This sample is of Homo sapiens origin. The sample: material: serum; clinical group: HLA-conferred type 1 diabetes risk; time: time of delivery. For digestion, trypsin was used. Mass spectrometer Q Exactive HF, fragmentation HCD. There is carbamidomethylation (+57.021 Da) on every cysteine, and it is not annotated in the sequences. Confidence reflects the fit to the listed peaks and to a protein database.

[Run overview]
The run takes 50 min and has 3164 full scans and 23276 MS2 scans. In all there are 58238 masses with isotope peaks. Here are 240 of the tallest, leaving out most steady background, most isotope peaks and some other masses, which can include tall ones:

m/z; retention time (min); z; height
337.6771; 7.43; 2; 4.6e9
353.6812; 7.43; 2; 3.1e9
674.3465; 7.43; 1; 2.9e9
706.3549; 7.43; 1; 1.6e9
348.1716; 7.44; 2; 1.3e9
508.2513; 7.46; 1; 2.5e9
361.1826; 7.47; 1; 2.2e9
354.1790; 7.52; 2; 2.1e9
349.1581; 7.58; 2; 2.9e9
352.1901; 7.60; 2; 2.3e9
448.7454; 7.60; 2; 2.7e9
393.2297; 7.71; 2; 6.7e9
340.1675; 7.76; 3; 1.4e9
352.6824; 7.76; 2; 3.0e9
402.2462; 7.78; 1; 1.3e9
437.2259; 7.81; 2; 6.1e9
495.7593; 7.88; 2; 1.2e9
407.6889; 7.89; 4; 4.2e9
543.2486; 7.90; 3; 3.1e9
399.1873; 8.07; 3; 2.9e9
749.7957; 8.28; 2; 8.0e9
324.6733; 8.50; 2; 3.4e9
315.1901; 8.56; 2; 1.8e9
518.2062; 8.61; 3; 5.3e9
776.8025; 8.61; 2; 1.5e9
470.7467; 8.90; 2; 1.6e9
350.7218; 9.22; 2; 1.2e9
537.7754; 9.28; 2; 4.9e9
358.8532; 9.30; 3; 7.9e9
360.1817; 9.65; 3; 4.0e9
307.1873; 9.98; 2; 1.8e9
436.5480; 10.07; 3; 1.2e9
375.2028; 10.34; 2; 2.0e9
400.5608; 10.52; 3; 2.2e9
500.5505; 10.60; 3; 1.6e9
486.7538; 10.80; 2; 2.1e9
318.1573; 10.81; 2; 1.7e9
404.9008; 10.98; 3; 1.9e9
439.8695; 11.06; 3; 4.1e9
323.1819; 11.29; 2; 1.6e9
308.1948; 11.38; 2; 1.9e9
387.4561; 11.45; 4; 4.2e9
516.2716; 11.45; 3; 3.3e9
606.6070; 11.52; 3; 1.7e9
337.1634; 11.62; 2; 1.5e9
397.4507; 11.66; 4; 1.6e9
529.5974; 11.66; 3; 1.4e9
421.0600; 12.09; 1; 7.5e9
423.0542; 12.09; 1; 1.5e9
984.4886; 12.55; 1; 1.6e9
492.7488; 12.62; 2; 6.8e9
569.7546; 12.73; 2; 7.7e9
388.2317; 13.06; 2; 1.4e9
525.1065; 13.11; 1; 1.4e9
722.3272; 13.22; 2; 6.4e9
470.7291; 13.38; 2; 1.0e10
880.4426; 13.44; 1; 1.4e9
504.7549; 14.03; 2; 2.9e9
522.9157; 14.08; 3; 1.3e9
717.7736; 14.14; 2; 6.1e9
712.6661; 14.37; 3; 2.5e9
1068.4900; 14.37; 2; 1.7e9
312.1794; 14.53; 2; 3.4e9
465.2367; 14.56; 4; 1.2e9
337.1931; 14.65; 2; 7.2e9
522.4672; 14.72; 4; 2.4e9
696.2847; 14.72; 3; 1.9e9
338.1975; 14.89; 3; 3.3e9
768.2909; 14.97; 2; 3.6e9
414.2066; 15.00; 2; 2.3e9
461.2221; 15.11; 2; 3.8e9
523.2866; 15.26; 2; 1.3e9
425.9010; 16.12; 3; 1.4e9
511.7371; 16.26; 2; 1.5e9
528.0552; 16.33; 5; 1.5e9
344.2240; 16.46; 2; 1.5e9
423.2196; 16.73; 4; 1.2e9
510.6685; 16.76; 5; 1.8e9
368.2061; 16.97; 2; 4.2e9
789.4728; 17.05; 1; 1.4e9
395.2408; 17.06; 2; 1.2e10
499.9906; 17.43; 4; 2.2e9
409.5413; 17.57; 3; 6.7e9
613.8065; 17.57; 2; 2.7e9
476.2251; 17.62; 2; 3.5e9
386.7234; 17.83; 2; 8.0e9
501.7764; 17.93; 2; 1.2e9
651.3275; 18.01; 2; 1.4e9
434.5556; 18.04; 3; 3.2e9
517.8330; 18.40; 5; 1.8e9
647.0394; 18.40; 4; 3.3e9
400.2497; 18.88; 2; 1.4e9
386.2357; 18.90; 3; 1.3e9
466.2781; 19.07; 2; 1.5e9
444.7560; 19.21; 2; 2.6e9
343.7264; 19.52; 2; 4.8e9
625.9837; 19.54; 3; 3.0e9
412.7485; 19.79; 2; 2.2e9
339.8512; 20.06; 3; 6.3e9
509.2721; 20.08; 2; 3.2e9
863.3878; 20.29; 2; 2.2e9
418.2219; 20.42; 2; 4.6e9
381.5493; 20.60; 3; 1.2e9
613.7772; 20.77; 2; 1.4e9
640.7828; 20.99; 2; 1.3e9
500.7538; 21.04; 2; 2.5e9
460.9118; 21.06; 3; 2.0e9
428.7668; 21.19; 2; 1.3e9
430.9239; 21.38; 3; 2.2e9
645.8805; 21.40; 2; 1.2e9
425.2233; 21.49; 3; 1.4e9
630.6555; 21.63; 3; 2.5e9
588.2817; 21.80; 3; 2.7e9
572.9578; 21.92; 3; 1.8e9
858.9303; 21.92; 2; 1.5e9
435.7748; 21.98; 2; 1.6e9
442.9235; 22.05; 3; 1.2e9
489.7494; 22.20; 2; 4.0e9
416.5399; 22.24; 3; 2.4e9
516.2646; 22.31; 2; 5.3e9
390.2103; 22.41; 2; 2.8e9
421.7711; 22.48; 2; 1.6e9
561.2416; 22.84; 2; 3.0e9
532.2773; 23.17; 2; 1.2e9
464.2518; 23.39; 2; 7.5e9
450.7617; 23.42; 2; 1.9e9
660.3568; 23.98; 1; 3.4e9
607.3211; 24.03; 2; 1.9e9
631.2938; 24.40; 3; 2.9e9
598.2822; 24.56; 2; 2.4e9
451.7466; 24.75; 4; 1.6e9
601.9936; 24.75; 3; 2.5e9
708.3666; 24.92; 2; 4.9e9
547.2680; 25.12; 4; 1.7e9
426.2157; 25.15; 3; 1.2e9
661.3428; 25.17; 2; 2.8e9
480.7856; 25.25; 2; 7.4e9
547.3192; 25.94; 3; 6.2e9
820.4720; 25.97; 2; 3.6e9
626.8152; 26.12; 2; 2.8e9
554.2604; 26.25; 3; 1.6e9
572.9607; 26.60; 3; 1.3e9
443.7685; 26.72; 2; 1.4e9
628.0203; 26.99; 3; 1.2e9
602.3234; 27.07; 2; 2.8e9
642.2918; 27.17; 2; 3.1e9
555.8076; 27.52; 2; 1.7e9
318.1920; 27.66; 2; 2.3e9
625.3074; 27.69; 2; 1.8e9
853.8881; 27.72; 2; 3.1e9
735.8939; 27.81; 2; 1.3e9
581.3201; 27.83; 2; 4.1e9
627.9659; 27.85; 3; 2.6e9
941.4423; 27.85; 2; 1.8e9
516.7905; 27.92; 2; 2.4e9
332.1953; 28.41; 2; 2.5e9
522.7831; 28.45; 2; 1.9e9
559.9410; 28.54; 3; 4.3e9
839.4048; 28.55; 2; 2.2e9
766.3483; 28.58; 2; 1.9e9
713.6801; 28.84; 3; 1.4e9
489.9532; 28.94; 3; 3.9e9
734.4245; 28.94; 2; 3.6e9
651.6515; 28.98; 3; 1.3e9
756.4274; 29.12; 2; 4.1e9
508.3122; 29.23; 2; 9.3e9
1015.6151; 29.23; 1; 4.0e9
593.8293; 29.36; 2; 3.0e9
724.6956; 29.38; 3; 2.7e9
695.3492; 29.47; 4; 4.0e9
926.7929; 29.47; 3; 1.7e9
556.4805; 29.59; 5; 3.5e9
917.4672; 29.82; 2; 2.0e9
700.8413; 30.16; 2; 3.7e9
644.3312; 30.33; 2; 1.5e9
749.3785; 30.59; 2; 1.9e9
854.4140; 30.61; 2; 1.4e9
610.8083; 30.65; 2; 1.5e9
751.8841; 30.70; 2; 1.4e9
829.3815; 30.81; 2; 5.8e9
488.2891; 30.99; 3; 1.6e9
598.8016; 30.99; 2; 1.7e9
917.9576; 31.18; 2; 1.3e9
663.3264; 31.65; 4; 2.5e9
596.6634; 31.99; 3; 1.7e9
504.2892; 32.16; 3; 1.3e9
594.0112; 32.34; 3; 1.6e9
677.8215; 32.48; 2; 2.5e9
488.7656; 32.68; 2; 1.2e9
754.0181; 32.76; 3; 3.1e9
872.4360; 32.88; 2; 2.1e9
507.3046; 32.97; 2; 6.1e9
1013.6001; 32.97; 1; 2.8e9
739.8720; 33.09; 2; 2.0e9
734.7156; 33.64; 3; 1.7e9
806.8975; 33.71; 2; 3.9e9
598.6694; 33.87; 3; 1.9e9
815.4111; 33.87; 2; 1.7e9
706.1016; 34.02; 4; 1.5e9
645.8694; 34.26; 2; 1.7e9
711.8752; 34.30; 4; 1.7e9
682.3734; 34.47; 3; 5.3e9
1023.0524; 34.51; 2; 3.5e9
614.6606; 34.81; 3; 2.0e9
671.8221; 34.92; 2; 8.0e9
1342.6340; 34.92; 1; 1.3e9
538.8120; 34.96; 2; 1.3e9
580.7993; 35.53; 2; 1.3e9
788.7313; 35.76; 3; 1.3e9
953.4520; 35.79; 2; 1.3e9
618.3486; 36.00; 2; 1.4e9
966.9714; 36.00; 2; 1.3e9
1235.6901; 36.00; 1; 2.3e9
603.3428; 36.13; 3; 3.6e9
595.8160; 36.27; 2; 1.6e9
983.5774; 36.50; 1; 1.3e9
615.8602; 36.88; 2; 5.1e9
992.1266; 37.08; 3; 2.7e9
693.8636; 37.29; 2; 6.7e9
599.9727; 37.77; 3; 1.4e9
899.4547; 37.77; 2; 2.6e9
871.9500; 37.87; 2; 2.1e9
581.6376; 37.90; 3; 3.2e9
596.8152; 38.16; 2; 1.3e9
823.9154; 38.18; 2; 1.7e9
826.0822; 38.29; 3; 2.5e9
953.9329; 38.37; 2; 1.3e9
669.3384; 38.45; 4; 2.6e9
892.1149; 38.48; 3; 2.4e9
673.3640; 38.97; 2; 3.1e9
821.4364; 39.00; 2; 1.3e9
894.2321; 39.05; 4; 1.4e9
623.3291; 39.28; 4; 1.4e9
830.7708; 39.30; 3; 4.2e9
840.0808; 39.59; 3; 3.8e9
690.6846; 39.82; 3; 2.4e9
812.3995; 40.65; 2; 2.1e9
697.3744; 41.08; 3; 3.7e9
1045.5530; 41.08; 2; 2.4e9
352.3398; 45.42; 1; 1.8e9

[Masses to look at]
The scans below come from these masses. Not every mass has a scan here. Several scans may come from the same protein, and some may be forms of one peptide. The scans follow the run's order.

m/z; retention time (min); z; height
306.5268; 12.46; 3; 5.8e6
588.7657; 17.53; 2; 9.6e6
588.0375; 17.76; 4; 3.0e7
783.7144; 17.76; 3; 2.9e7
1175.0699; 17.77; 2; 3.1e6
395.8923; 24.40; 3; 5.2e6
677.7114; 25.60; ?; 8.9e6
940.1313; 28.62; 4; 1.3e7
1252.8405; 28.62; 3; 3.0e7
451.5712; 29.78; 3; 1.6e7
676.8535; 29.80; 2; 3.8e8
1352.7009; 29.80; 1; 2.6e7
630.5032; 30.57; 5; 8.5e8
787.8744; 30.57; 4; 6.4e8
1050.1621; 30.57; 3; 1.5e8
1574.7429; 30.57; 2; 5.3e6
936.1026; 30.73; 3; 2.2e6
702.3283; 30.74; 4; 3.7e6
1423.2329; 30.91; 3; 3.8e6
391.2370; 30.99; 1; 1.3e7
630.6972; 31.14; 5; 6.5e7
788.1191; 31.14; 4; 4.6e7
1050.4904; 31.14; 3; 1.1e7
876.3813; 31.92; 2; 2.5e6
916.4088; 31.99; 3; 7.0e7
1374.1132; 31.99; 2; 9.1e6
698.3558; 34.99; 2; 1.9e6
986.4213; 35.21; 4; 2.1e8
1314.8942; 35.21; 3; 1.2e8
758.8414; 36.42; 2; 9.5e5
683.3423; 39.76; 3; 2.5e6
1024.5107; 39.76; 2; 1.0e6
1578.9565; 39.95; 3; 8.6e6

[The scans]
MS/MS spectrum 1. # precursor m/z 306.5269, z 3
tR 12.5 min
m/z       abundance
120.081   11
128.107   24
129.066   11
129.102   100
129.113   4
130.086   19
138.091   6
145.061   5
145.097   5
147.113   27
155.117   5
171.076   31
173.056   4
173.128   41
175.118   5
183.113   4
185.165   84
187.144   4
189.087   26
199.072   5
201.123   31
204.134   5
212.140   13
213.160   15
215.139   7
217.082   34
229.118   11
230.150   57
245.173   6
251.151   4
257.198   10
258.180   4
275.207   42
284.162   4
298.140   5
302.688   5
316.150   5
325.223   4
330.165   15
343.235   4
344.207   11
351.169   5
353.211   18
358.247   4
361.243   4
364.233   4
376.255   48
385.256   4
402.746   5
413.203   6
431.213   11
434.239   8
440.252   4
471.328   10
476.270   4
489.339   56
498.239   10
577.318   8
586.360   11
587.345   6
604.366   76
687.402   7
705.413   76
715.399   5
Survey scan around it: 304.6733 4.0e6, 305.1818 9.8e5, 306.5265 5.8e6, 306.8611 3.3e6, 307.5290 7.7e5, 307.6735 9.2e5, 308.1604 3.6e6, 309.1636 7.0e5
Peak assignments:
m/z 147.11: y1 +K
m/z 275.21: y2 +K
m/z 376.26: y3 +T
m/z 604.37: y5 +EV
m/z 302.69: y5^2
m/z 705.41: y6 +T
m/z 353.21: y6^2
m/z 402.75: y7^2 +V
m/z 213.16: b2 +LV
m/z 129.10: y1-H2O
m/z 130.09: y1-NH3
m/z 257.20: y2-H2O
m/z 258.18: y2-NH3
m/z 358.25: y3-H2O
m/z 586.36: y5-H2O
m/z 587.35: y5-NH3
m/z 687.40: y6-H2O
m/z 344.21: y6-H2O^2
m/z 185.17: a2
m/z 173.13: internal VT-CO
m/z 183.11: internal VT-H2O
m/z 201.12: internal VT
m/z 212.14: internal TK-H2O
m/z 229.12: internal EV
m/z 230.15: internal TK
m/z 330.17: internal VTE
m/z 431.21: internal TEVT
Best hit: LVTEVTKK (very high)
Protein: Protein AMBP (AMBP, P02760)

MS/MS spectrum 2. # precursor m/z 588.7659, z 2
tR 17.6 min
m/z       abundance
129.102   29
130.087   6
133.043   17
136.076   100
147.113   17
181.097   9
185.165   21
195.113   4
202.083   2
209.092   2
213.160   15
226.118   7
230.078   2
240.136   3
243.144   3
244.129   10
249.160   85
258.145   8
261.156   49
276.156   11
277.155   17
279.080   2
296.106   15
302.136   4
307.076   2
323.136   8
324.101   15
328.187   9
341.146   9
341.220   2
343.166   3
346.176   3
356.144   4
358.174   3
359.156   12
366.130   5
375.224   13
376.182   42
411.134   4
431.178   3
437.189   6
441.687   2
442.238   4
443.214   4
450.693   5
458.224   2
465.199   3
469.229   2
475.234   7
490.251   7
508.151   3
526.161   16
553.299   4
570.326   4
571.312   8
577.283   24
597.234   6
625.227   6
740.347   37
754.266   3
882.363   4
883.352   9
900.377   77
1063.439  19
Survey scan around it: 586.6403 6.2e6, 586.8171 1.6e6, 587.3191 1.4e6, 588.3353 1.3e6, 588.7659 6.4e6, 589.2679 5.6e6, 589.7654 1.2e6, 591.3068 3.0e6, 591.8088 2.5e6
Peak assignments:
m/z 147.11: y1 +K
m/z 276.16: y2 +E
m/z 375.22: y3 +V
m/z 490.25: y4 +D
m/z 577.28: y5 +S
m/z 740.35: y6 +Y
m/z 900.38: y7 +C
m/z 450.69: y7^2
m/z 1063.44: y8 +Y
m/z 277.16: b2 +LY
m/z 437.19: b3 +C
m/z 129.10: y1-H2O
m/z 130.09: y1-NH3
m/z 258.15: y2-H2O
m/z 882.36: y7-H2O
m/z 441.69: y7-H2O^2
m/z 249.16: a2
m/z 296.11: internal YC-CO
m/z 302.14: internal SDV
m/z 324.10: internal YC
m/z 366.13: internal YSD
m/z 411.13: internal CYS
m/z 431.18: internal SDVE
m/z 465.20: internal YSDV
m/z 526.16: internal CYSD
m/z 133.04: Imm-C(cam)
m/z 136.08: Imm-Y
Best hit: LYCYSDVEK (very high)
Protein: Hemopexin (HPX, P02790)

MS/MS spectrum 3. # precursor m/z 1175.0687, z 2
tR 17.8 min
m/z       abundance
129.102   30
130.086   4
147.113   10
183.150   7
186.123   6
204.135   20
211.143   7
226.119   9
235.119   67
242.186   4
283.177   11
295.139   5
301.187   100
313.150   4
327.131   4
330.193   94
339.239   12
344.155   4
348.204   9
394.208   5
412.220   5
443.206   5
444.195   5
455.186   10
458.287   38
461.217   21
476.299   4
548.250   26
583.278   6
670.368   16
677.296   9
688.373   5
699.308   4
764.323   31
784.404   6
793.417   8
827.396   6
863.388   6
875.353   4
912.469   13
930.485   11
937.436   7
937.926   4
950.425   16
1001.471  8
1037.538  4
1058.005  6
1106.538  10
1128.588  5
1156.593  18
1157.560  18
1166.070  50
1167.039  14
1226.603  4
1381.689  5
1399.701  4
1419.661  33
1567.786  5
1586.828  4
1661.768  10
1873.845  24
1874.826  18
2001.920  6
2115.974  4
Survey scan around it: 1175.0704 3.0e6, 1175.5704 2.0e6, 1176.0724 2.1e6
Peak assignments:
m/z 147.11: y1 +K
m/z 204.14: y2 +G
m/z 301.19: y3 +P
m/z 461.22: y4 +C
m/z 548.25: y5 +S
m/z 677.30: y6 +E
m/z 764.32: y7 +S
m/z 863.39: y8 +V
m/z 950.43: y9 +S
m/z 1419.66: y13
m/z 1661.77: y15 +NQ
m/z 1873.85: y17 +PD
m/z 937.44: y17^2
m/z 2001.92: y18 +K
m/z 1001.47: y18^2
m/z 1058.01: y19^2 +L
m/z 1106.54: y20^2 +P
m/z 235.12: b2 +HP
m/z 348.20: b3 +L
m/z 476.30: b4 +K
m/z 688.37: b6 +PD
m/z 930.49: b8 +NQ
m/z 1399.70: b12
m/z 793.42: b14^2 +SV
m/z 129.10: y1-H2O
m/z 130.09: y1-NH3
m/z 186.12: y2-H2O
m/z 283.18: y3-H2O
m/z 443.21: y4-H2O
m/z 444.20: y4-NH3
m/z 330.19: b3-H2O
m/z 458.29: b4-H2O
m/z 670.37: b6-H2O
m/z 784.40: b7-H2O
m/z 912.47: b8-H2O
m/z 1156.59: b10-H2O
m/z 1157.56: b10-NH3
m/z 1381.69: b12-H2O
m/z 1567.79: b14-H2O
m/z 1166.07: precursor-H2O^2
m/z 183.15: internal PL-CO
m/z 211.14: internal PL
m/z 226.12: internal QP
m/z 242.19: internal LK
m/z 295.14: internal PQS-H2O
m/z 313.15: internal PQS
m/z 327.13: internal PDN
m/z 339.24: internal PLK
m/z 412.22: internal PQSV
m/z 455.19: internal PDNQ
m/z 699.31: internal PDNQPF
Best hit: HPLKPDNQPFPQSVSESCPGK (very high)
Protein: Histidine-rich glycoprotein (HRG, P04196)

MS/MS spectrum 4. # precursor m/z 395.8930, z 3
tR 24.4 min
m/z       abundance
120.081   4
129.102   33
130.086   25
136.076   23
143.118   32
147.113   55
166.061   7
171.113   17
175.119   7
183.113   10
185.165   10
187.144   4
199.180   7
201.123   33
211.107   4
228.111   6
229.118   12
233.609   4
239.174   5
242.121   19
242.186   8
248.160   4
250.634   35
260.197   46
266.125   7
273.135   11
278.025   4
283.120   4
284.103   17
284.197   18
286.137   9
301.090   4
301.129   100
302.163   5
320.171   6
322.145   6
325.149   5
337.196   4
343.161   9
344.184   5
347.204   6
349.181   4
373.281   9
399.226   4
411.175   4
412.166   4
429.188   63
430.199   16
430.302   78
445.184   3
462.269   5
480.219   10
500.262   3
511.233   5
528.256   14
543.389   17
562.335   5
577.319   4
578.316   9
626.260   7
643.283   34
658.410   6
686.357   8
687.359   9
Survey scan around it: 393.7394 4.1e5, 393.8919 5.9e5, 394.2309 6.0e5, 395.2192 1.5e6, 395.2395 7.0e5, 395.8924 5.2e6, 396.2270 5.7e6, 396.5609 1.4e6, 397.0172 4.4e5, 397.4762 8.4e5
Peak assignments:
m/z 147.11: y1 +K
m/z 260.20: y2 +I
m/z 373.28: y3 +L
m/z 187.14: y3^2
m/z 430.30: y4 +G
m/z 543.39: y5 +I
m/z 658.41: y6 +D
m/z 301.13: b2 +YH
m/z 429.19: b3 +Q
m/z 528.26: b4 +V
m/z 643.28: b5 +D
m/z 322.15: b5^2
m/z 129.10: y1-H2O
m/z 130.09: y1-NH3
m/z 242.19: y2-H2O
m/z 283.12: b2-H2O
m/z 411.18: b3-H2O
m/z 412.17: b3-NH3
m/z 511.23: b4-NH3
m/z 626.26: b5-NH3
m/z 273.14: a2
m/z 500.26: a4
m/z 143.12: internal IG-CO
m/z 171.11: internal IG
m/z 201.12: internal DI-CO
m/z 229.12: internal DI
m/z 266.13: internal HQ
m/z 284.20: internal IGL
m/z 286.14: internal DIG
m/z 343.16: internal QVD
m/z 399.23: internal DIGL
m/z 480.22: internal HQVD
m/z 136.08: Imm-Y
Best hit: YHQVDIGLIK (very high)
Protein: Haptoglobin-related protein (HPR, P00739)

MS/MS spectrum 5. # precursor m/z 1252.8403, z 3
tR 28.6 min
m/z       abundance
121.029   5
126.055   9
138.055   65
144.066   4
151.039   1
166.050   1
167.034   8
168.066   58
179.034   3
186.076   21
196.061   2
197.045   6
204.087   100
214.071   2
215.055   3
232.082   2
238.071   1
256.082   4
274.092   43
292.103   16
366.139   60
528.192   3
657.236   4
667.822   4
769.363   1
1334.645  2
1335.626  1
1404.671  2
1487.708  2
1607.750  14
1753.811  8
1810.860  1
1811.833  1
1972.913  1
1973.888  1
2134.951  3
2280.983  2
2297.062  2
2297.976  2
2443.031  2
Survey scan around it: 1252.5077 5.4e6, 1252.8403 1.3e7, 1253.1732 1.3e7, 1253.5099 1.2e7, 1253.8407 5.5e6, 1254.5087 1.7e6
Peak assignments: none
Best hit: no confident match

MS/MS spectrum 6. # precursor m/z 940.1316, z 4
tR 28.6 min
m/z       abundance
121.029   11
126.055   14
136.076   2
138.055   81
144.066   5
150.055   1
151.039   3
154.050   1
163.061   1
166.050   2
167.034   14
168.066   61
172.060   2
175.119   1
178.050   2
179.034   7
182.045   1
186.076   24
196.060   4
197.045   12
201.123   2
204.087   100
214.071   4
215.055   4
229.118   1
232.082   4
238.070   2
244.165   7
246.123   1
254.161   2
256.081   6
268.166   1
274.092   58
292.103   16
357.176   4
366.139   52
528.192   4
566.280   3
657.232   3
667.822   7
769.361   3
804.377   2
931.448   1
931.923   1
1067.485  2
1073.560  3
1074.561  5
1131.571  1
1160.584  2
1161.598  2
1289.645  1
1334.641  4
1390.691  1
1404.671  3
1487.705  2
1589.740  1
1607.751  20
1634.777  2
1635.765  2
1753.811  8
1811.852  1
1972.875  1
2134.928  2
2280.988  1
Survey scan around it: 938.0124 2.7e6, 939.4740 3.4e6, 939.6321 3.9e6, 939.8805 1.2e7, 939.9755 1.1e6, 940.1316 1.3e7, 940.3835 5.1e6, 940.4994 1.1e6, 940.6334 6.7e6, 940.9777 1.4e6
Peak assignments: none
Best hit: unidentified

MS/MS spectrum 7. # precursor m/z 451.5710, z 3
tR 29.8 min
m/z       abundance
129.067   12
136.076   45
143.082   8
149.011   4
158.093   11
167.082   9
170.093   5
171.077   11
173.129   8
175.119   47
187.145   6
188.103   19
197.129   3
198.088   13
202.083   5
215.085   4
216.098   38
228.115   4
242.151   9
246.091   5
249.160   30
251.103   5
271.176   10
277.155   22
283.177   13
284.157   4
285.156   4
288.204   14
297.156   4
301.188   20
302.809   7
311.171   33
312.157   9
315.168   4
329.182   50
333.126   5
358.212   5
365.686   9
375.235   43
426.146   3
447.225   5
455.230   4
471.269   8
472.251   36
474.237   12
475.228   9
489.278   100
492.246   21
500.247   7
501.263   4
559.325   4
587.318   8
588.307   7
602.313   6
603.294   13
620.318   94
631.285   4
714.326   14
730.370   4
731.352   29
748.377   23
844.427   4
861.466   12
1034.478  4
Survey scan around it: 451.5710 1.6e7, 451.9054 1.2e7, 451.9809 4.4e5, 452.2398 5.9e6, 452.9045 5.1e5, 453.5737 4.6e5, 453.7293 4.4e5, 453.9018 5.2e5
Peak assignments:
m/z 175.12: y1 +R
m/z 288.20: y2 +L
m/z 375.24: y3 +S
m/z 489.28: y4 +N
m/z 620.32: y5 +M
m/z 748.38: y6 +Q
m/z 861.47: y7 +L
m/z 216.10: b2 +NT
m/z 329.18: b3 +L
m/z 492.25: b4 +Y
m/z 158.09: y1-NH3
m/z 271.18: y2-NH3
m/z 358.21: y3-NH3
m/z 471.27: y4-H2O
m/z 472.25: y4-NH3
m/z 602.31: y5-H2O
m/z 603.29: y5-NH3
m/z 730.37: y6-H2O
m/z 731.35: y6-NH3
m/z 365.69: y6-H2O^2
m/z 844.43: y7-NH3
m/z 198.09: b2-H2O
m/z 311.17: b3-H2O
m/z 312.16: b3-NH3
m/z 474.24: b4-H2O
m/z 587.32: b5-H2O
m/z 588.31: b5-NH3
m/z 188.10: a2
m/z 301.19: a3
m/z 202.08: internal NS
m/z 242.15: internal LQ
m/z 246.09: internal MN
m/z 249.16: internal LY-CO
m/z 277.16: internal LY
m/z 297.16: internal NSL-H2O
m/z 315.17: internal NSL
m/z 333.13: internal MNS
m/z 136.08: Imm-Y
Best hit: NTLYLQMNSLR (very high)
Protein: Immunoglobulin heavy variable 3-33 (IGHV3-33, P01772) (or a close relative)

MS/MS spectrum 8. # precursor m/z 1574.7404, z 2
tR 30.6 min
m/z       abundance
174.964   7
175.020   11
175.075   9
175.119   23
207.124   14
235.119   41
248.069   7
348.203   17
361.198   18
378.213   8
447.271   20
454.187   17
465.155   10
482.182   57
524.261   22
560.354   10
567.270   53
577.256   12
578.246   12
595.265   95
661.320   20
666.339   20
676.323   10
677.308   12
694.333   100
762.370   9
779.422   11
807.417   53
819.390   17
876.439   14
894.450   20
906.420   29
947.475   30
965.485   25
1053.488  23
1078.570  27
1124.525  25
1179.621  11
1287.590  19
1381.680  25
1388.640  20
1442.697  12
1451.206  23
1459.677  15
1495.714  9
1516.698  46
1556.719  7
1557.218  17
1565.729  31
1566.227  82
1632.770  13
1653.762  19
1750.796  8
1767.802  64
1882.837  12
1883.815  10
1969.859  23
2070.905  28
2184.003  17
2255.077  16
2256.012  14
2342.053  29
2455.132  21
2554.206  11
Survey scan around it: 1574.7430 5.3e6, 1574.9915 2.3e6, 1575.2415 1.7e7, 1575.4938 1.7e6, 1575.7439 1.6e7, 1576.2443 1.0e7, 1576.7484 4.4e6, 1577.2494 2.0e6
Peak assignments:
m/z 175.12: y1 +R
m/z 361.20: y2 +W
m/z 524.26: y3 +Y
m/z 661.32: y4 +H
m/z 762.37: y5 +T
m/z 819.39: y6 +G
m/z 906.42: y7 +S
m/z 1053.49: y8 +F
m/z 1124.53: y9 +A
m/z 1287.59: y10 +Y
m/z 1388.64: y11 +T
m/z 1459.68: y12 +A
m/z 1516.70: y13 +G
m/z 1653.76: y14 +H
m/z 1767.80: y15 +N
m/z 1882.84: y16 +D
m/z 1969.86: y17 +S
m/z 2070.91: y18 +T
m/z 2184.00: y19 +L
m/z 2342.05: y21 +SA
m/z 2455.13: y22 +L
m/z 2554.21: y23 +V
m/z 1451.21: y26^2 +PHL
m/z 248.07: b2 +CS
m/z 482.18: b4 +PH
m/z 595.27: b5 +L
m/z 694.33: b6 +V
m/z 807.42: b7 +L
m/z 894.45: b8 +S
m/z 965.49: b9 +A
m/z 1078.57: b10 +L
m/z 1179.62: b11 +T
m/z 1381.68: b13 +SD
m/z 1495.71: b14 +N
m/z 1632.77: b15 +H
m/z 1442.70: y26-NH3^2
m/z 577.26: b5-H2O
m/z 676.32: b6-H2O
m/z 876.44: b8-H2O
m/z 947.48: b9-H2O
m/z 454.19: a4
m/z 567.27: a5
m/z 666.34: a6
m/z 779.42: a7
m/z 1565.73: precursor-H2O^2
m/z 1566.23: precursor-NH3^2
m/z 207.12: internal PH-CO
m/z 235.12: internal PH
m/z 348.20: internal PHL
m/z 447.27: internal PHLV
m/z 560.35: internal PHLVL
Best hit: CSPHLVLSALTSDNHGATYAFSGTHYWR (very high)
Protein: Hemopexin (HPX, P02790)

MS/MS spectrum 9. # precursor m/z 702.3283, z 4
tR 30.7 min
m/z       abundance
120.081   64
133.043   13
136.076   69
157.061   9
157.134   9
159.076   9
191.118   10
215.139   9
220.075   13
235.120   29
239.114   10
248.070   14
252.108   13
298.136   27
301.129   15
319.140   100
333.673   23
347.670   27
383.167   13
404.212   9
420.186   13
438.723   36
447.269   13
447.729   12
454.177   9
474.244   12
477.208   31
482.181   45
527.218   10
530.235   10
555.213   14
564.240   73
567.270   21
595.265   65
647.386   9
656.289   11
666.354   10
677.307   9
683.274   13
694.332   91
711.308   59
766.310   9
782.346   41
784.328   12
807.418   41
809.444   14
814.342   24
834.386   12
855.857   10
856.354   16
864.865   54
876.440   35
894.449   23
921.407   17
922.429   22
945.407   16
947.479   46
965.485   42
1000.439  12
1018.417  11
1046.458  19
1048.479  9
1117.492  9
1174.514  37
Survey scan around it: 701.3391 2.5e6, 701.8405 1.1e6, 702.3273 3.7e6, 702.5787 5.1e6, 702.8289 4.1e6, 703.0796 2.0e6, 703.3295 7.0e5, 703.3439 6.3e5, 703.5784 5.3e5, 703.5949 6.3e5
Against scan 8, this peptide measures about 342.18 Da lighter. Shared peaks include scan 8's b2, b4, b5, b6, b7, b8 and b9. Shifted by that mass: that scan's y4 to 319.14 (y2 here), y5 to 420.19 (y3 here), y6 to 477.21 (y4 here), y7 to 564.24 (y5 here), y8 to 711.31 (y6 here).
Peak assignments:
m/z 319.14: y2 +HY
m/z 420.19: y3 +T
m/z 477.21: y4 +G
m/z 564.24: y5 +S
m/z 711.31: y6 +F
m/z 782.35: y7 +A
m/z 945.41: y8 +Y
m/z 1046.46: y9 +T
m/z 1117.49: y10 +A
m/z 1174.51: y11 +G
m/z 656.29: y12^2 +H
m/z 814.34: y15^2 +SDN
m/z 864.87: y16^2 +T
m/z 921.41: y17^2 +L
m/z 1000.44: y19^2 +SA
m/z 248.07: b2 +CS
m/z 482.18: b4 +PH
m/z 595.27: b5 +L
m/z 298.14: b5^2
m/z 694.33: b6 +V
m/z 347.67: b6^2
m/z 807.42: b7 +L
m/z 404.21: b7^2
m/z 894.45: b8 +S
m/z 447.73: b8^2
m/z 965.49: b9 +A
m/z 301.13: y2-H2O
m/z 855.86: y16-H2O^2
m/z 856.35: y16-NH3^2
m/z 876.44: b8-H2O
m/z 438.72: b8-H2O^2
m/z 947.48: b9-H2O
m/z 474.24: b9-H2O^2
m/z 133.04: a1
m/z 220.08: a2
m/z 567.27: a5
m/z 159.08: internal SA
m/z 215.14: internal LT
m/z 235.12: internal PH
m/z 239.11: internal TH
m/z 252.11: internal NH
m/z 383.17: internal SGTH
m/z 447.27: internal PHLV
m/z 647.39: internal PHLVLS
m/z 120.08: Imm-F
m/z 136.08: Imm-Y
Best hit: CSPHLVLSALTSDNHGATYAFSGTHY (very high)
Protein: Hemopexin (HPX, P02790)

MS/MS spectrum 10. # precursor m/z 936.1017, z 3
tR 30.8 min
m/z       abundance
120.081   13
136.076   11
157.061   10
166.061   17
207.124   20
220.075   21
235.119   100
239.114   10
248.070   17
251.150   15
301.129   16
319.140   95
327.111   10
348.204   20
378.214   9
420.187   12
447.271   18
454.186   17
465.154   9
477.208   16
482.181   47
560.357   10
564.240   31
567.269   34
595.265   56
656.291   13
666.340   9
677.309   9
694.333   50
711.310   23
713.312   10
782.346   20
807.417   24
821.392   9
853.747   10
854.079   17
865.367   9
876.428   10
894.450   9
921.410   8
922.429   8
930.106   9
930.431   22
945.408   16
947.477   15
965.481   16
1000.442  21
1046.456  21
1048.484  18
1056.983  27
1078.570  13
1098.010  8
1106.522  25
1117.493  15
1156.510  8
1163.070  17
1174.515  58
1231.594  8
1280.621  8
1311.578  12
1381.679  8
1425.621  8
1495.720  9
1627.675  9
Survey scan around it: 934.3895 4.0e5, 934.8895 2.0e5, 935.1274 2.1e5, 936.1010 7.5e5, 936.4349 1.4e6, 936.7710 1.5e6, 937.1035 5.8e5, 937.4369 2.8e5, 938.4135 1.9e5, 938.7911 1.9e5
Same neutral mass as scan 9, in a different charge state and at about the same time. Recurring here: scan 9's y7, y8, y9, y10, y11, y12^2, y17^2 and y19^2.
Peak assignments:
m/z 319.14: y2 +HY
m/z 420.19: y3 +T
m/z 477.21: y4 +G
m/z 564.24: y5 +S
m/z 711.31: y6 +F
m/z 782.35: y7 +A
m/z 945.41: y8 +Y
m/z 1046.46: y9 +T
m/z 1117.49: y10 +A
m/z 1174.52: y11 +G
m/z 1311.58: y12 +H
m/z 656.29: y12^2
m/z 1425.62: y13 +N
m/z 713.31: y13^2
m/z 1627.68: y15 +SD
m/z 921.41: y17^2 +LT
m/z 1000.44: y19^2 +SA
m/z 1056.98: y20^2 +L
m/z 1106.52: y21^2 +V
m/z 1163.07: y22^2 +L
m/z 1231.59: y23^2 +H
m/z 821.39: y23^3
m/z 853.75: y24^3 +P
m/z 248.07: b2 +CS
m/z 482.18: b4 +PH
m/z 595.27: b5 +L
m/z 694.33: b6 +V
m/z 807.42: b7 +L
m/z 894.45: b8 +S
m/z 965.48: b9 +A
m/z 1078.57: b10 +L
m/z 1381.68: b13 +TSD
m/z 1495.72: b14 +N
m/z 301.13: y2-H2O
m/z 1156.51: y11-H2O
m/z 1098.01: y21-NH3^2
m/z 327.11: b3-H2O
m/z 947.48: b9-H2O
m/z 220.08: a2
m/z 454.19: a4
m/z 567.27: a5
m/z 666.34: a6
m/z 930.11: precursor-H2O^3
m/z 930.43: precursor-NH3^3
m/z 207.12: internal PH-CO
m/z 235.12: internal PH
m/z 239.11: internal TH
m/z 251.15: internal HL
m/z 348.20: internal PHL
m/z 447.27: internal PHLV
m/z 560.36: internal PHLVL
m/z 120.08: Imm-F
m/z 136.08: Imm-Y
m/z 854.08: y24^3 13C
Best hit: CSPHLVLSALTSDNHGATYAFSGTHY (very high)
Protein: Hemopexin (HPX, P02790)

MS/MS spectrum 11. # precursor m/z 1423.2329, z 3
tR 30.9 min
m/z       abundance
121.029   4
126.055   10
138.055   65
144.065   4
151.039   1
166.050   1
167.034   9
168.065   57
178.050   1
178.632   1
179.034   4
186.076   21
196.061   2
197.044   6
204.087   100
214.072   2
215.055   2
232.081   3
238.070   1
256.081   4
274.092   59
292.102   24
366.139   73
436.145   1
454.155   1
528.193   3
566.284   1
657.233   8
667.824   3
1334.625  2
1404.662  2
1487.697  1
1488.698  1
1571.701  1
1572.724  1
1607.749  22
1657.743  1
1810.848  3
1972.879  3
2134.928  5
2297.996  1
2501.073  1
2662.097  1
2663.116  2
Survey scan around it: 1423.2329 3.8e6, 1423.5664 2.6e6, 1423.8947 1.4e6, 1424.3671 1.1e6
Peak assignments: none
Best hit: none found

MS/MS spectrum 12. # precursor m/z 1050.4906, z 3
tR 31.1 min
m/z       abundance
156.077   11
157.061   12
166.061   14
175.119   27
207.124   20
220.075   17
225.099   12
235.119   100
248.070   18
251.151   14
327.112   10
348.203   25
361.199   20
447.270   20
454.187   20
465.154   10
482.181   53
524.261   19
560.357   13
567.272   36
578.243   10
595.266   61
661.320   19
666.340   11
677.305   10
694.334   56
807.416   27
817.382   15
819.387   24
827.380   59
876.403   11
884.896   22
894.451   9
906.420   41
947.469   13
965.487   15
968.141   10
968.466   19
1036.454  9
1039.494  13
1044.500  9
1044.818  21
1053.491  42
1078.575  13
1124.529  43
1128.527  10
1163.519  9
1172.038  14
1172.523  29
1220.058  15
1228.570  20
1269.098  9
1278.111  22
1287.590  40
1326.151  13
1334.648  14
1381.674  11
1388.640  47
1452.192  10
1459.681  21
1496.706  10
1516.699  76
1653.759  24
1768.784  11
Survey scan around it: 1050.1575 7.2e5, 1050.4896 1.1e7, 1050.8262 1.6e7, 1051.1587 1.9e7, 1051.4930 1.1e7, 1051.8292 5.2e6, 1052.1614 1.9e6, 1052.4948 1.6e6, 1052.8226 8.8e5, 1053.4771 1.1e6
Compared with scan 8, this peptide measures about 0.98 Da heavier. Recurring here: scan 8's y7, y8, y9, y10, y11, y12, y13 and y14. Shifted by that mass: scan 8's b14 to 1496.71, y15 to 1768.78.
Peak assignments:
m/z 175.12: y1 +R
m/z 361.20: y2 +W
m/z 524.26: y3 +Y
m/z 661.32: y4 +H
m/z 819.39: y6 +GT
m/z 906.42: y7 +S
m/z 1053.49: y8 +F
m/z 1124.53: y9 +A
m/z 1287.59: y10 +Y
m/z 1388.64: y11 +T
m/z 1459.68: y12 +A
m/z 1516.70: y13 +G
m/z 1653.76: y14 +H
m/z 827.38: y14^2
m/z 1768.78: y15 +N[Deamidated]
m/z 884.90: y15^2
m/z 1036.45: y18^2 +TSD
m/z 1172.04: y21^2 +SAL
m/z 1228.57: y22^2 +L
m/z 1278.11: y23^2 +V
m/z 1334.65: y24^2 +L
m/z 968.14: y26^3 +PH
m/z 248.07: b2 +CS
m/z 482.18: b4 +PH
m/z 595.27: b5 +L
m/z 694.33: b6 +V
m/z 807.42: b7 +L
m/z 894.45: b8 +S
m/z 965.49: b9 +A
m/z 1078.58: b10 +L
m/z 1381.67: b13 +TSD
m/z 1496.71: b14 +N[Deamidated]
m/z 817.38: b15^2 +H
m/z 1163.52: y21-NH3^2
m/z 1220.06: y22-NH3^2
m/z 1269.10: y23-H2O^2
m/z 327.11: b3-H2O
m/z 947.47: b9-H2O
m/z 220.08: a2
m/z 454.19: a4
m/z 567.27: a5
m/z 666.34: a6
m/z 1044.82: precursor-NH3^3
m/z 207.12: internal PH-CO
m/z 235.12: internal PH
m/z 251.15: internal HL
m/z 348.20: internal PHL
m/z 447.27: internal PHLV
m/z 560.36: internal PHLVL
Best hit: CSPHLVLSALTSDN[Deamidated]HGATYAFSGTHYWR (very high)
Protein: Hemopexin (HPX, P02790)

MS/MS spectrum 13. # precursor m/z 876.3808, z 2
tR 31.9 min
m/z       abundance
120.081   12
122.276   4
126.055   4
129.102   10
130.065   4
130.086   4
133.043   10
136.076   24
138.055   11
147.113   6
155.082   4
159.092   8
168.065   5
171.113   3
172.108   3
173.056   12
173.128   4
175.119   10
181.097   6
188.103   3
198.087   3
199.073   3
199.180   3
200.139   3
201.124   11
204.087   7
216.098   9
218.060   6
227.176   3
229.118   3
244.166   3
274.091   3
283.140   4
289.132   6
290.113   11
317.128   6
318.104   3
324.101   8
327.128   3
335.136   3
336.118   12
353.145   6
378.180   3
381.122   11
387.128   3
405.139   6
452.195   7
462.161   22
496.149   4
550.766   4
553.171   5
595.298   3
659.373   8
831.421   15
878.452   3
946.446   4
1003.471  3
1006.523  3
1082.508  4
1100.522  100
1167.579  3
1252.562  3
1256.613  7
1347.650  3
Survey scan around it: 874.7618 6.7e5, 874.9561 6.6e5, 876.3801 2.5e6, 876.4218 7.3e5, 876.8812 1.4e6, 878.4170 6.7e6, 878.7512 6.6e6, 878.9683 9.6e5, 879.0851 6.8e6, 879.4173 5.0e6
Peak assignments:
m/z 175.12: y1 +R
m/z 659.37: y5
m/z 831.42: y7 +GD
m/z 946.45: y8 +D
m/z 1003.47: y9 +G
m/z 1100.52: y10 +P
m/z 550.77: y10^2
m/z 1256.61: y12 +GV
m/z 173.06: b1 +[Carbamyl]-E
m/z 336.12: b2 +Y
m/z 496.15: b3 +C
m/z 553.17: b4 +G
m/z 1082.51: y10-H2O
m/z 155.08: internal PG
m/z 199.18: internal LL-CO
m/z 218.06: internal CG
m/z 227.18: internal LL
m/z 317.13: internal CGV
m/z 324.10: internal YC
m/z 327.13: internal PGDG
m/z 381.12: internal YCG
m/z 133.04: Imm-C(cam)
m/z 136.08: Imm-Y
Best hit: [Carbamyl]-EYCGVPGDGDEELLR (high)
Protein: Protein AMBP (AMBP, P02760)

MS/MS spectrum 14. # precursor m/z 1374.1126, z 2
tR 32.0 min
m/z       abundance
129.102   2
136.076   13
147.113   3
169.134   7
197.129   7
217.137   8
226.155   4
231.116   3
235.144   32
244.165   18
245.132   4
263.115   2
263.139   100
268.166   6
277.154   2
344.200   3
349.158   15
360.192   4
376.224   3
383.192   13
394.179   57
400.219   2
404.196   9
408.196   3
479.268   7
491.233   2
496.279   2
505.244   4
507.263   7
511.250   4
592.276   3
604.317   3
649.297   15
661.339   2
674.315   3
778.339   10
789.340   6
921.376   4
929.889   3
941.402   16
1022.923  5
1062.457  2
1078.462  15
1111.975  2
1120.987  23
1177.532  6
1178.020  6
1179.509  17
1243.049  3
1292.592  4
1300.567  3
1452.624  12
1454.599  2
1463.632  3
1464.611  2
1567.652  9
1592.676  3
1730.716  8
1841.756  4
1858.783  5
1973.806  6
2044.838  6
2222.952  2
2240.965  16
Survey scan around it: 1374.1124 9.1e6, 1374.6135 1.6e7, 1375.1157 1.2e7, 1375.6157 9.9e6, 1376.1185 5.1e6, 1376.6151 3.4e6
Peak assignments:
m/z 147.11: y1 +K
m/z 244.17: y2 +P
m/z 404.20: y3 +C
m/z 505.24: y4 +T
m/z 592.28: y5 +S
m/z 649.30: y6 +G
m/z 778.34: y7 +E
m/z 941.40: y8 +Y
m/z 1078.46: y9 +H
m/z 1179.51: y10 +T
m/z 1292.59: y11 +I
m/z 1452.62: y12 +C
m/z 1567.65: y13 +D
m/z 1730.72: y14 +Y
m/z 1858.78: y15 +Q
m/z 929.89: y15^2
m/z 1973.81: y16 +D
m/z 2044.84: y17 +A
m/z 1022.92: y17^2
m/z 2240.97: y19 +PV
m/z 1120.99: y19^2
m/z 1177.53: y20^2 +L
m/z 1243.05: y21^2 +M
m/z 263.14: b2 +YV
m/z 394.18: b3 +M
m/z 507.26: b4 +L
m/z 604.32: b5 +P
m/z 129.10: y1-H2O
m/z 226.16: y2-H2O
m/z 1841.76: y15-NH3
m/z 921.38: y15-NH3^2
m/z 2222.95: y19-H2O
m/z 1111.98: y19-H2O^2
m/z 245.13: b2-H2O
m/z 235.14: a2
m/z 479.27: a4
m/z 169.13: internal PV-CO
m/z 197.13: internal PV
m/z 231.12: internal VM
m/z 268.17: internal PVA
m/z 344.20: internal VML
m/z 383.19: internal PVAD
m/z 511.25: internal PVADQ
m/z 674.32: internal PVADQY
m/z 136.08: Imm-Y
Best hit: YVMLPVADQYDCITHYEGSTCPK (very high)
Protein: Haptoglobin-related protein (HPR, P00739)

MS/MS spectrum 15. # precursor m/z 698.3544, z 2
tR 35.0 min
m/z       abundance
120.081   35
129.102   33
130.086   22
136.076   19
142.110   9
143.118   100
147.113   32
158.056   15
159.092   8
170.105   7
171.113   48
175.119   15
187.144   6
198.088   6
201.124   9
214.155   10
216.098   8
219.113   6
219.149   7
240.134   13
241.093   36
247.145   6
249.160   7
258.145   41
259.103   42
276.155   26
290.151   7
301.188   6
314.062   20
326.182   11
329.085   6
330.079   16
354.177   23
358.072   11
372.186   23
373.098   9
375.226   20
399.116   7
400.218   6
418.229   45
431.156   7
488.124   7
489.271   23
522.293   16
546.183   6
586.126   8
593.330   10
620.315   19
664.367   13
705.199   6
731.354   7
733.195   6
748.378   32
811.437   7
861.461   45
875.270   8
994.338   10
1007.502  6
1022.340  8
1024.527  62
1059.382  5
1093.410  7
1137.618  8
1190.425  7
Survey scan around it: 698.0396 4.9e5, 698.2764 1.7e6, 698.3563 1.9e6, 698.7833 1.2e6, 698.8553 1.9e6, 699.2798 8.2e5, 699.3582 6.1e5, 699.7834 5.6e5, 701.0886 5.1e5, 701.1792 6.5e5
Against scan 7, this peptide measures about 43.00 Da heavier. Shared peaks include that scan's y1, y5, y6 and y7. Moved by the same mass: scan 7's b2 to 259.10, b3 to 372.19.
Peak assignments:
m/z 175.12: y1 +R
m/z 620.32: y5
m/z 748.38: y6 +Q
m/z 861.46: y7 +L
m/z 1024.53: y8 +Y
m/z 1137.62: y9 +L
m/z 158.06: b1 +[Carbamyl]-N
m/z 259.10: b2 +T
m/z 372.19: b3 +L
m/z 731.35: y6-NH3
m/z 1007.50: y8-NH3
m/z 241.09: b2-H2O
m/z 354.18: b3-H2O
m/z 136.08: Imm-Y
Best hit: [Carbamyl]-NTLYLQMNSLR (high)
Protein: Immunoglobulin heavy variable 3-33 (IGHV3-33, P01772) (or a close relative)

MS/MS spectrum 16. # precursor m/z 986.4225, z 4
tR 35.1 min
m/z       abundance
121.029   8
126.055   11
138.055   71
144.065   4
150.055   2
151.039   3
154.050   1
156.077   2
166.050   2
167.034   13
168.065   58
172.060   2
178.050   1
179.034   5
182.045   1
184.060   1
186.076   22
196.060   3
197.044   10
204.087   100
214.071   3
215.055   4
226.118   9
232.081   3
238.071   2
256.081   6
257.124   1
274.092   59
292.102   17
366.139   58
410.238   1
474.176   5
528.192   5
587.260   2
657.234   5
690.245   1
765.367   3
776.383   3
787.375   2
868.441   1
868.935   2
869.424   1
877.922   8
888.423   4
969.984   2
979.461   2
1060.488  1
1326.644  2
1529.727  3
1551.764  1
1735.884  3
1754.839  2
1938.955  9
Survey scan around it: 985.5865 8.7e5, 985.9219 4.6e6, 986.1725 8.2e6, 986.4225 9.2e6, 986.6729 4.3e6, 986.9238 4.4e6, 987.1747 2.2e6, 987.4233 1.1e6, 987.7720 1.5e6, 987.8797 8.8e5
Peak assignments:
m/z 156.08: y1 +H
m/z 257.12: y2 +T
m/z 474.18: y4 +GC
m/z 587.26: y5 +L
m/z 787.38: y7 +SL
m/z 888.42: y8 +T
m/z 1326.64: y12
m/z 1551.76: y14 +PQ
m/z 776.38: y14^2
m/z 410.24: b4
m/z 138.06: HexNAc fragment oxonium
m/z 144.07: HexNAc fragment oxonium
m/z 168.07: HexNAc-2H2O oxonium
m/z 186.08: HexNAc-H2O oxonium
m/z 204.09: HexNAc oxonium
m/z 274.09: NeuAc-H2O oxonium
m/z 292.10: NeuAc oxonium
m/z 366.14: HexHexNAc oxonium
m/z 528.19: Hex2HexNAc oxonium
m/z 657.23: HexHexNAcNeuAc oxonium
m/z 868.44: Y0^2
m/z 969.98: Y1^2
m/z 1735.88: Y0
m/z 1938.96: Y1
m/z 226.12: internal PQ
m/z 868.94: Y0^2 13C
Best hit: ALPQPQN[Glycan:HexNAc4Hex5NeuAc2]VTSLLGCTH isolated at M+2 (high)
Protein: Hemopexin (HPX, P02790)

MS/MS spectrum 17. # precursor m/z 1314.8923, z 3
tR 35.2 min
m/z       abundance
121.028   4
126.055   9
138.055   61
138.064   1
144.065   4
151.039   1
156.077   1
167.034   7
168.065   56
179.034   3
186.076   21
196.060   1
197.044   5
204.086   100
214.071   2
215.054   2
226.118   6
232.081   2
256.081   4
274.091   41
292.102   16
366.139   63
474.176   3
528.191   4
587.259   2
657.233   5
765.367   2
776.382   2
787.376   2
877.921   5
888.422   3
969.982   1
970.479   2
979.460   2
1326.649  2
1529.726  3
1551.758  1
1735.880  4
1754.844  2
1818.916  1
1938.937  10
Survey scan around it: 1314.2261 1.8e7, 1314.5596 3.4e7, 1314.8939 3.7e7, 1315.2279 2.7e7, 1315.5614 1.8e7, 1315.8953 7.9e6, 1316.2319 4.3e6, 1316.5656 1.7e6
Peak assignments:
m/z 156.08: y1 +H
m/z 474.18: y4 +GCT
m/z 587.26: y5 +L
m/z 787.38: y7 +SL
m/z 888.42: y8 +T
m/z 1326.65: y12
m/z 1551.76: y14 +PQ
m/z 776.38: y14^2
m/z 138.06: HexNAc fragment oxonium
m/z 144.07: HexNAc fragment oxonium
m/z 168.07: HexNAc-2H2O oxonium
m/z 186.08: HexNAc-H2O oxonium
m/z 204.09: HexNAc oxonium
m/z 274.09: NeuAc-H2O oxonium
m/z 292.10: NeuAc oxonium
m/z 366.14: HexHexNAc oxonium
m/z 528.19: Hex2HexNAc oxonium
m/z 657.23: HexHexNAcNeuAc oxonium
m/z 969.98: Y1^2
m/z 1735.88: Y0
m/z 226.12: internal PQ
m/z 970.48: Y1^2 13C
Best hit: ALPQPQN[Glycan:HexNAc4Hex5NeuAc2]VTSLLGCTH isolated at M+2 (high)
Protein: Hemopexin (HPX, P02790)

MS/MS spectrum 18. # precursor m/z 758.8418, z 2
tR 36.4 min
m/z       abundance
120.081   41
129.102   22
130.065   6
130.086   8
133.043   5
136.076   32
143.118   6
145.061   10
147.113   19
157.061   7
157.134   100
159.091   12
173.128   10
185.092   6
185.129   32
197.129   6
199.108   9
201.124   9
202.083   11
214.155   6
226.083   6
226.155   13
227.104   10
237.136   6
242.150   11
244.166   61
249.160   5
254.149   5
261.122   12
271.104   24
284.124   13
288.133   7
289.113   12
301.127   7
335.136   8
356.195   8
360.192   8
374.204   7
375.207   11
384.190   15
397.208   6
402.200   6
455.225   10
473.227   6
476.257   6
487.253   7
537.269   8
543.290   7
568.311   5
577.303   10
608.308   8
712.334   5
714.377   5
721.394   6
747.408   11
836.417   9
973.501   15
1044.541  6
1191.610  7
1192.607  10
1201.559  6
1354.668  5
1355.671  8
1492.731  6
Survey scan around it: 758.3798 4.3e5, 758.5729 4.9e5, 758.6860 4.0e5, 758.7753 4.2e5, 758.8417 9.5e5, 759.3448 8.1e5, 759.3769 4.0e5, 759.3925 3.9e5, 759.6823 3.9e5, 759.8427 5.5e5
Peak assignments:
m/z 147.11: y1 +K
m/z 537.27: y5
m/z 608.31: y6 +A
m/z 721.39: y7 +L
m/z 836.42: y8 +D
m/z 1201.56: y10 +FW[Dioxidation]
m/z 129.10: y1-H2O
m/z 130.09: y1-NH3
m/z 288.13: a2
m/z 120.08: Imm-F
m/z 159.09: Imm-W
Best hit: EWFW[Dioxidation]DLATGTMK (moderate)
Protein: Hemopexin (HPX, P02790), if the peptide is right

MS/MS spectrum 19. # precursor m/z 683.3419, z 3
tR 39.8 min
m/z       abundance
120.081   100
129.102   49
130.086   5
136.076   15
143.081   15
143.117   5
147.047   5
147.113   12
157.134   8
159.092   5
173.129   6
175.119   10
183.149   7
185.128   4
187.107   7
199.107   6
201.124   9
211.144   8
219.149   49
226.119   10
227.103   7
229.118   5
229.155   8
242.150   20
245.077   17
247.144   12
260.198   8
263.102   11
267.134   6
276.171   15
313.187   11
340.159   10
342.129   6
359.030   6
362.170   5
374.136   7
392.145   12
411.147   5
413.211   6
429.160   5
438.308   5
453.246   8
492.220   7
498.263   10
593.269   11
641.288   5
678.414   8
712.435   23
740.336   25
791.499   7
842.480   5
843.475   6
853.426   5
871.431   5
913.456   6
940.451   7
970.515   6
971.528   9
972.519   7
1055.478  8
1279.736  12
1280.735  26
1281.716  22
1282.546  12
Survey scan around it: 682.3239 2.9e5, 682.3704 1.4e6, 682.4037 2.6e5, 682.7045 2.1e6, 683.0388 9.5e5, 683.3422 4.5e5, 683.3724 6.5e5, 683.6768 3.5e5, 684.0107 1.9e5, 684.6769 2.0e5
Peak assignments:
m/z 175.12: y1 +R
m/z 492.22: y4 +MAD
m/z 593.27: y5 +T
m/z 740.34: y6 +F
m/z 853.43: y7 +I
m/z 940.45: y8 +S
m/z 1055.48: y9 +D
m/z 641.29: y11^2 +PE
m/z 143.08: b1 +[Carbamyl]-V
m/z 242.15: b2 +V
m/z 313.19: b3 +A
m/z 498.26: b5 +QG
m/z 342.13: internal PED
m/z 429.16: internal PEDS
m/z 120.08: Imm-F
Best hit: [Carbamyl]-VVAQGVGIPEDSIFTMADR (high)
Protein: Protein AMBP (AMBP, P02760)

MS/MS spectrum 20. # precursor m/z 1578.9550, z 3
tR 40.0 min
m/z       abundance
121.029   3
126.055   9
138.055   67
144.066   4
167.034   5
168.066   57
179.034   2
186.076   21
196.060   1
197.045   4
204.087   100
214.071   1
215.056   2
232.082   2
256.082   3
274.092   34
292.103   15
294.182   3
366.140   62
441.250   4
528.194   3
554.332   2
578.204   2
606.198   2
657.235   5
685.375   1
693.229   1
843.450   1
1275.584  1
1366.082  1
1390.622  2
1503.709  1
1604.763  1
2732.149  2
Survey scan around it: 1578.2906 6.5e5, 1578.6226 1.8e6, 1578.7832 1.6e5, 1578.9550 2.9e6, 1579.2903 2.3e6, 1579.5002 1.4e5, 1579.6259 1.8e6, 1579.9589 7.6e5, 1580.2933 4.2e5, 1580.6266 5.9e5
Peak assignments: none
Best hit: no confident match

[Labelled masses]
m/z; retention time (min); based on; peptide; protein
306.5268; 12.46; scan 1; LVTEVTKK; AMBP
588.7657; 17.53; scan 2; LYCYSDVEK; HPX
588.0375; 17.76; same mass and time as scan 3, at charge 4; HPLKPDNQPFPQSVSESCPGK; HRG
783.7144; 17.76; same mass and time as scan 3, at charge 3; HPLKPDNQPFPQSVSESCPGK; HRG
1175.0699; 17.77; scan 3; HPLKPDNQPFPQSVSESCPGK; HRG
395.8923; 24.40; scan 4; YHQVDIGLIK; HPR
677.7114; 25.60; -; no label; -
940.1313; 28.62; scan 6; no label; -
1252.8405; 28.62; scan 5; no label; -
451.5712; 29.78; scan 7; NTLYLQMNSLR; IGHV3-33 (or a close relative)
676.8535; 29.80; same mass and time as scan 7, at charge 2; NTLYLQMNSLR; IGHV3-33 (or a close relative)
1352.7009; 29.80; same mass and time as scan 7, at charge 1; NTLYLQMNSLR; IGHV3-33 (or a close relative)
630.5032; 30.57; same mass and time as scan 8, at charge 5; CSPHLVLSALTSDNHGATYAFSGTHYWR; HPX
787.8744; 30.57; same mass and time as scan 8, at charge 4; CSPHLVLSALTSDNHGATYAFSGTHYWR; HPX
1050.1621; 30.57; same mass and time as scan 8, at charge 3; CSPHLVLSALTSDNHGATYAFSGTHYWR; HPX
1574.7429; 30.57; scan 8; CSPHLVLSALTSDNHGATYAFSGTHYWR; HPX
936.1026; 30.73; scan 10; CSPHLVLSALTSDNHGATYAFSGTHY; HPX
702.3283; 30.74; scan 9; CSPHLVLSALTSDNHGATYAFSGTHY; HPX
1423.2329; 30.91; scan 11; no label; -
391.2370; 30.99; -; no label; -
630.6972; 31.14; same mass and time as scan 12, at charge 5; CSPHLVLSALTSDN[Deamidated]HGATYAFSGTHYWR; HPX
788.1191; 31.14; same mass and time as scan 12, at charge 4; CSPHLVLSALTSDN[Deamidated]HGATYAFSGTHYWR; HPX
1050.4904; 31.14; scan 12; CSPHLVLSALTSDN[Deamidated]HGATYAFSGTHYWR; HPX
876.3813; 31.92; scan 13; [Carbamyl]-EYCGVPGDGDEELLR; AMBP
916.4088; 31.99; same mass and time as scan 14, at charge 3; YVMLPVADQYDCITHYEGSTCPK; HPR
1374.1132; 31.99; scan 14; YVMLPVADQYDCITHYEGSTCPK; HPR
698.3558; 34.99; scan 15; [Carbamyl]-NTLYLQMNSLR; IGHV3-33 (or a close relative)
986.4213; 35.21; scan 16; ALPQPQN[Glycan:HexNAc4Hex5NeuAc2]VTSLLGCTH isolated at M+2; HPX
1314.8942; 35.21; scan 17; ALPQPQN[Glycan:HexNAc4Hex5NeuAc2]VTSLLGCTH isolated at M+2; HPX
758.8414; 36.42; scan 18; EWFW[Dioxidation]DLATGTMK (uncertain); HPX, if the peptide is right
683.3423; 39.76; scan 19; [Carbamyl]-VVAQGVGIPEDSIFTMADR; AMBP
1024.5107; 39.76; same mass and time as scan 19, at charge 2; [Carbamyl]-VVAQGVGIPEDSIFTMADR; AMBP
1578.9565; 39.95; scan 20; no label; -

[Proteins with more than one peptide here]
- Scans 1, 13 and 19: 3 peptides of Protein AMBP (AMBP, P02760). These scans cover residues 167-185, 220-227 and 335-349 of its 352 residues.
- Scans 2, 8, 9, 10, 12, 16 and 17: 4 peptides of Hemopexin (HPX, P02790). These scans cover residues 257-284, 433-441 and 447-462 of its 462 residues. Scan 18 may belong here too.
- Scans 4 and 14: 2 peptides of Haptoglobin-related protein (HPR, P00739). These scans cover residues 184-193 and 240-262 of its 348 residues.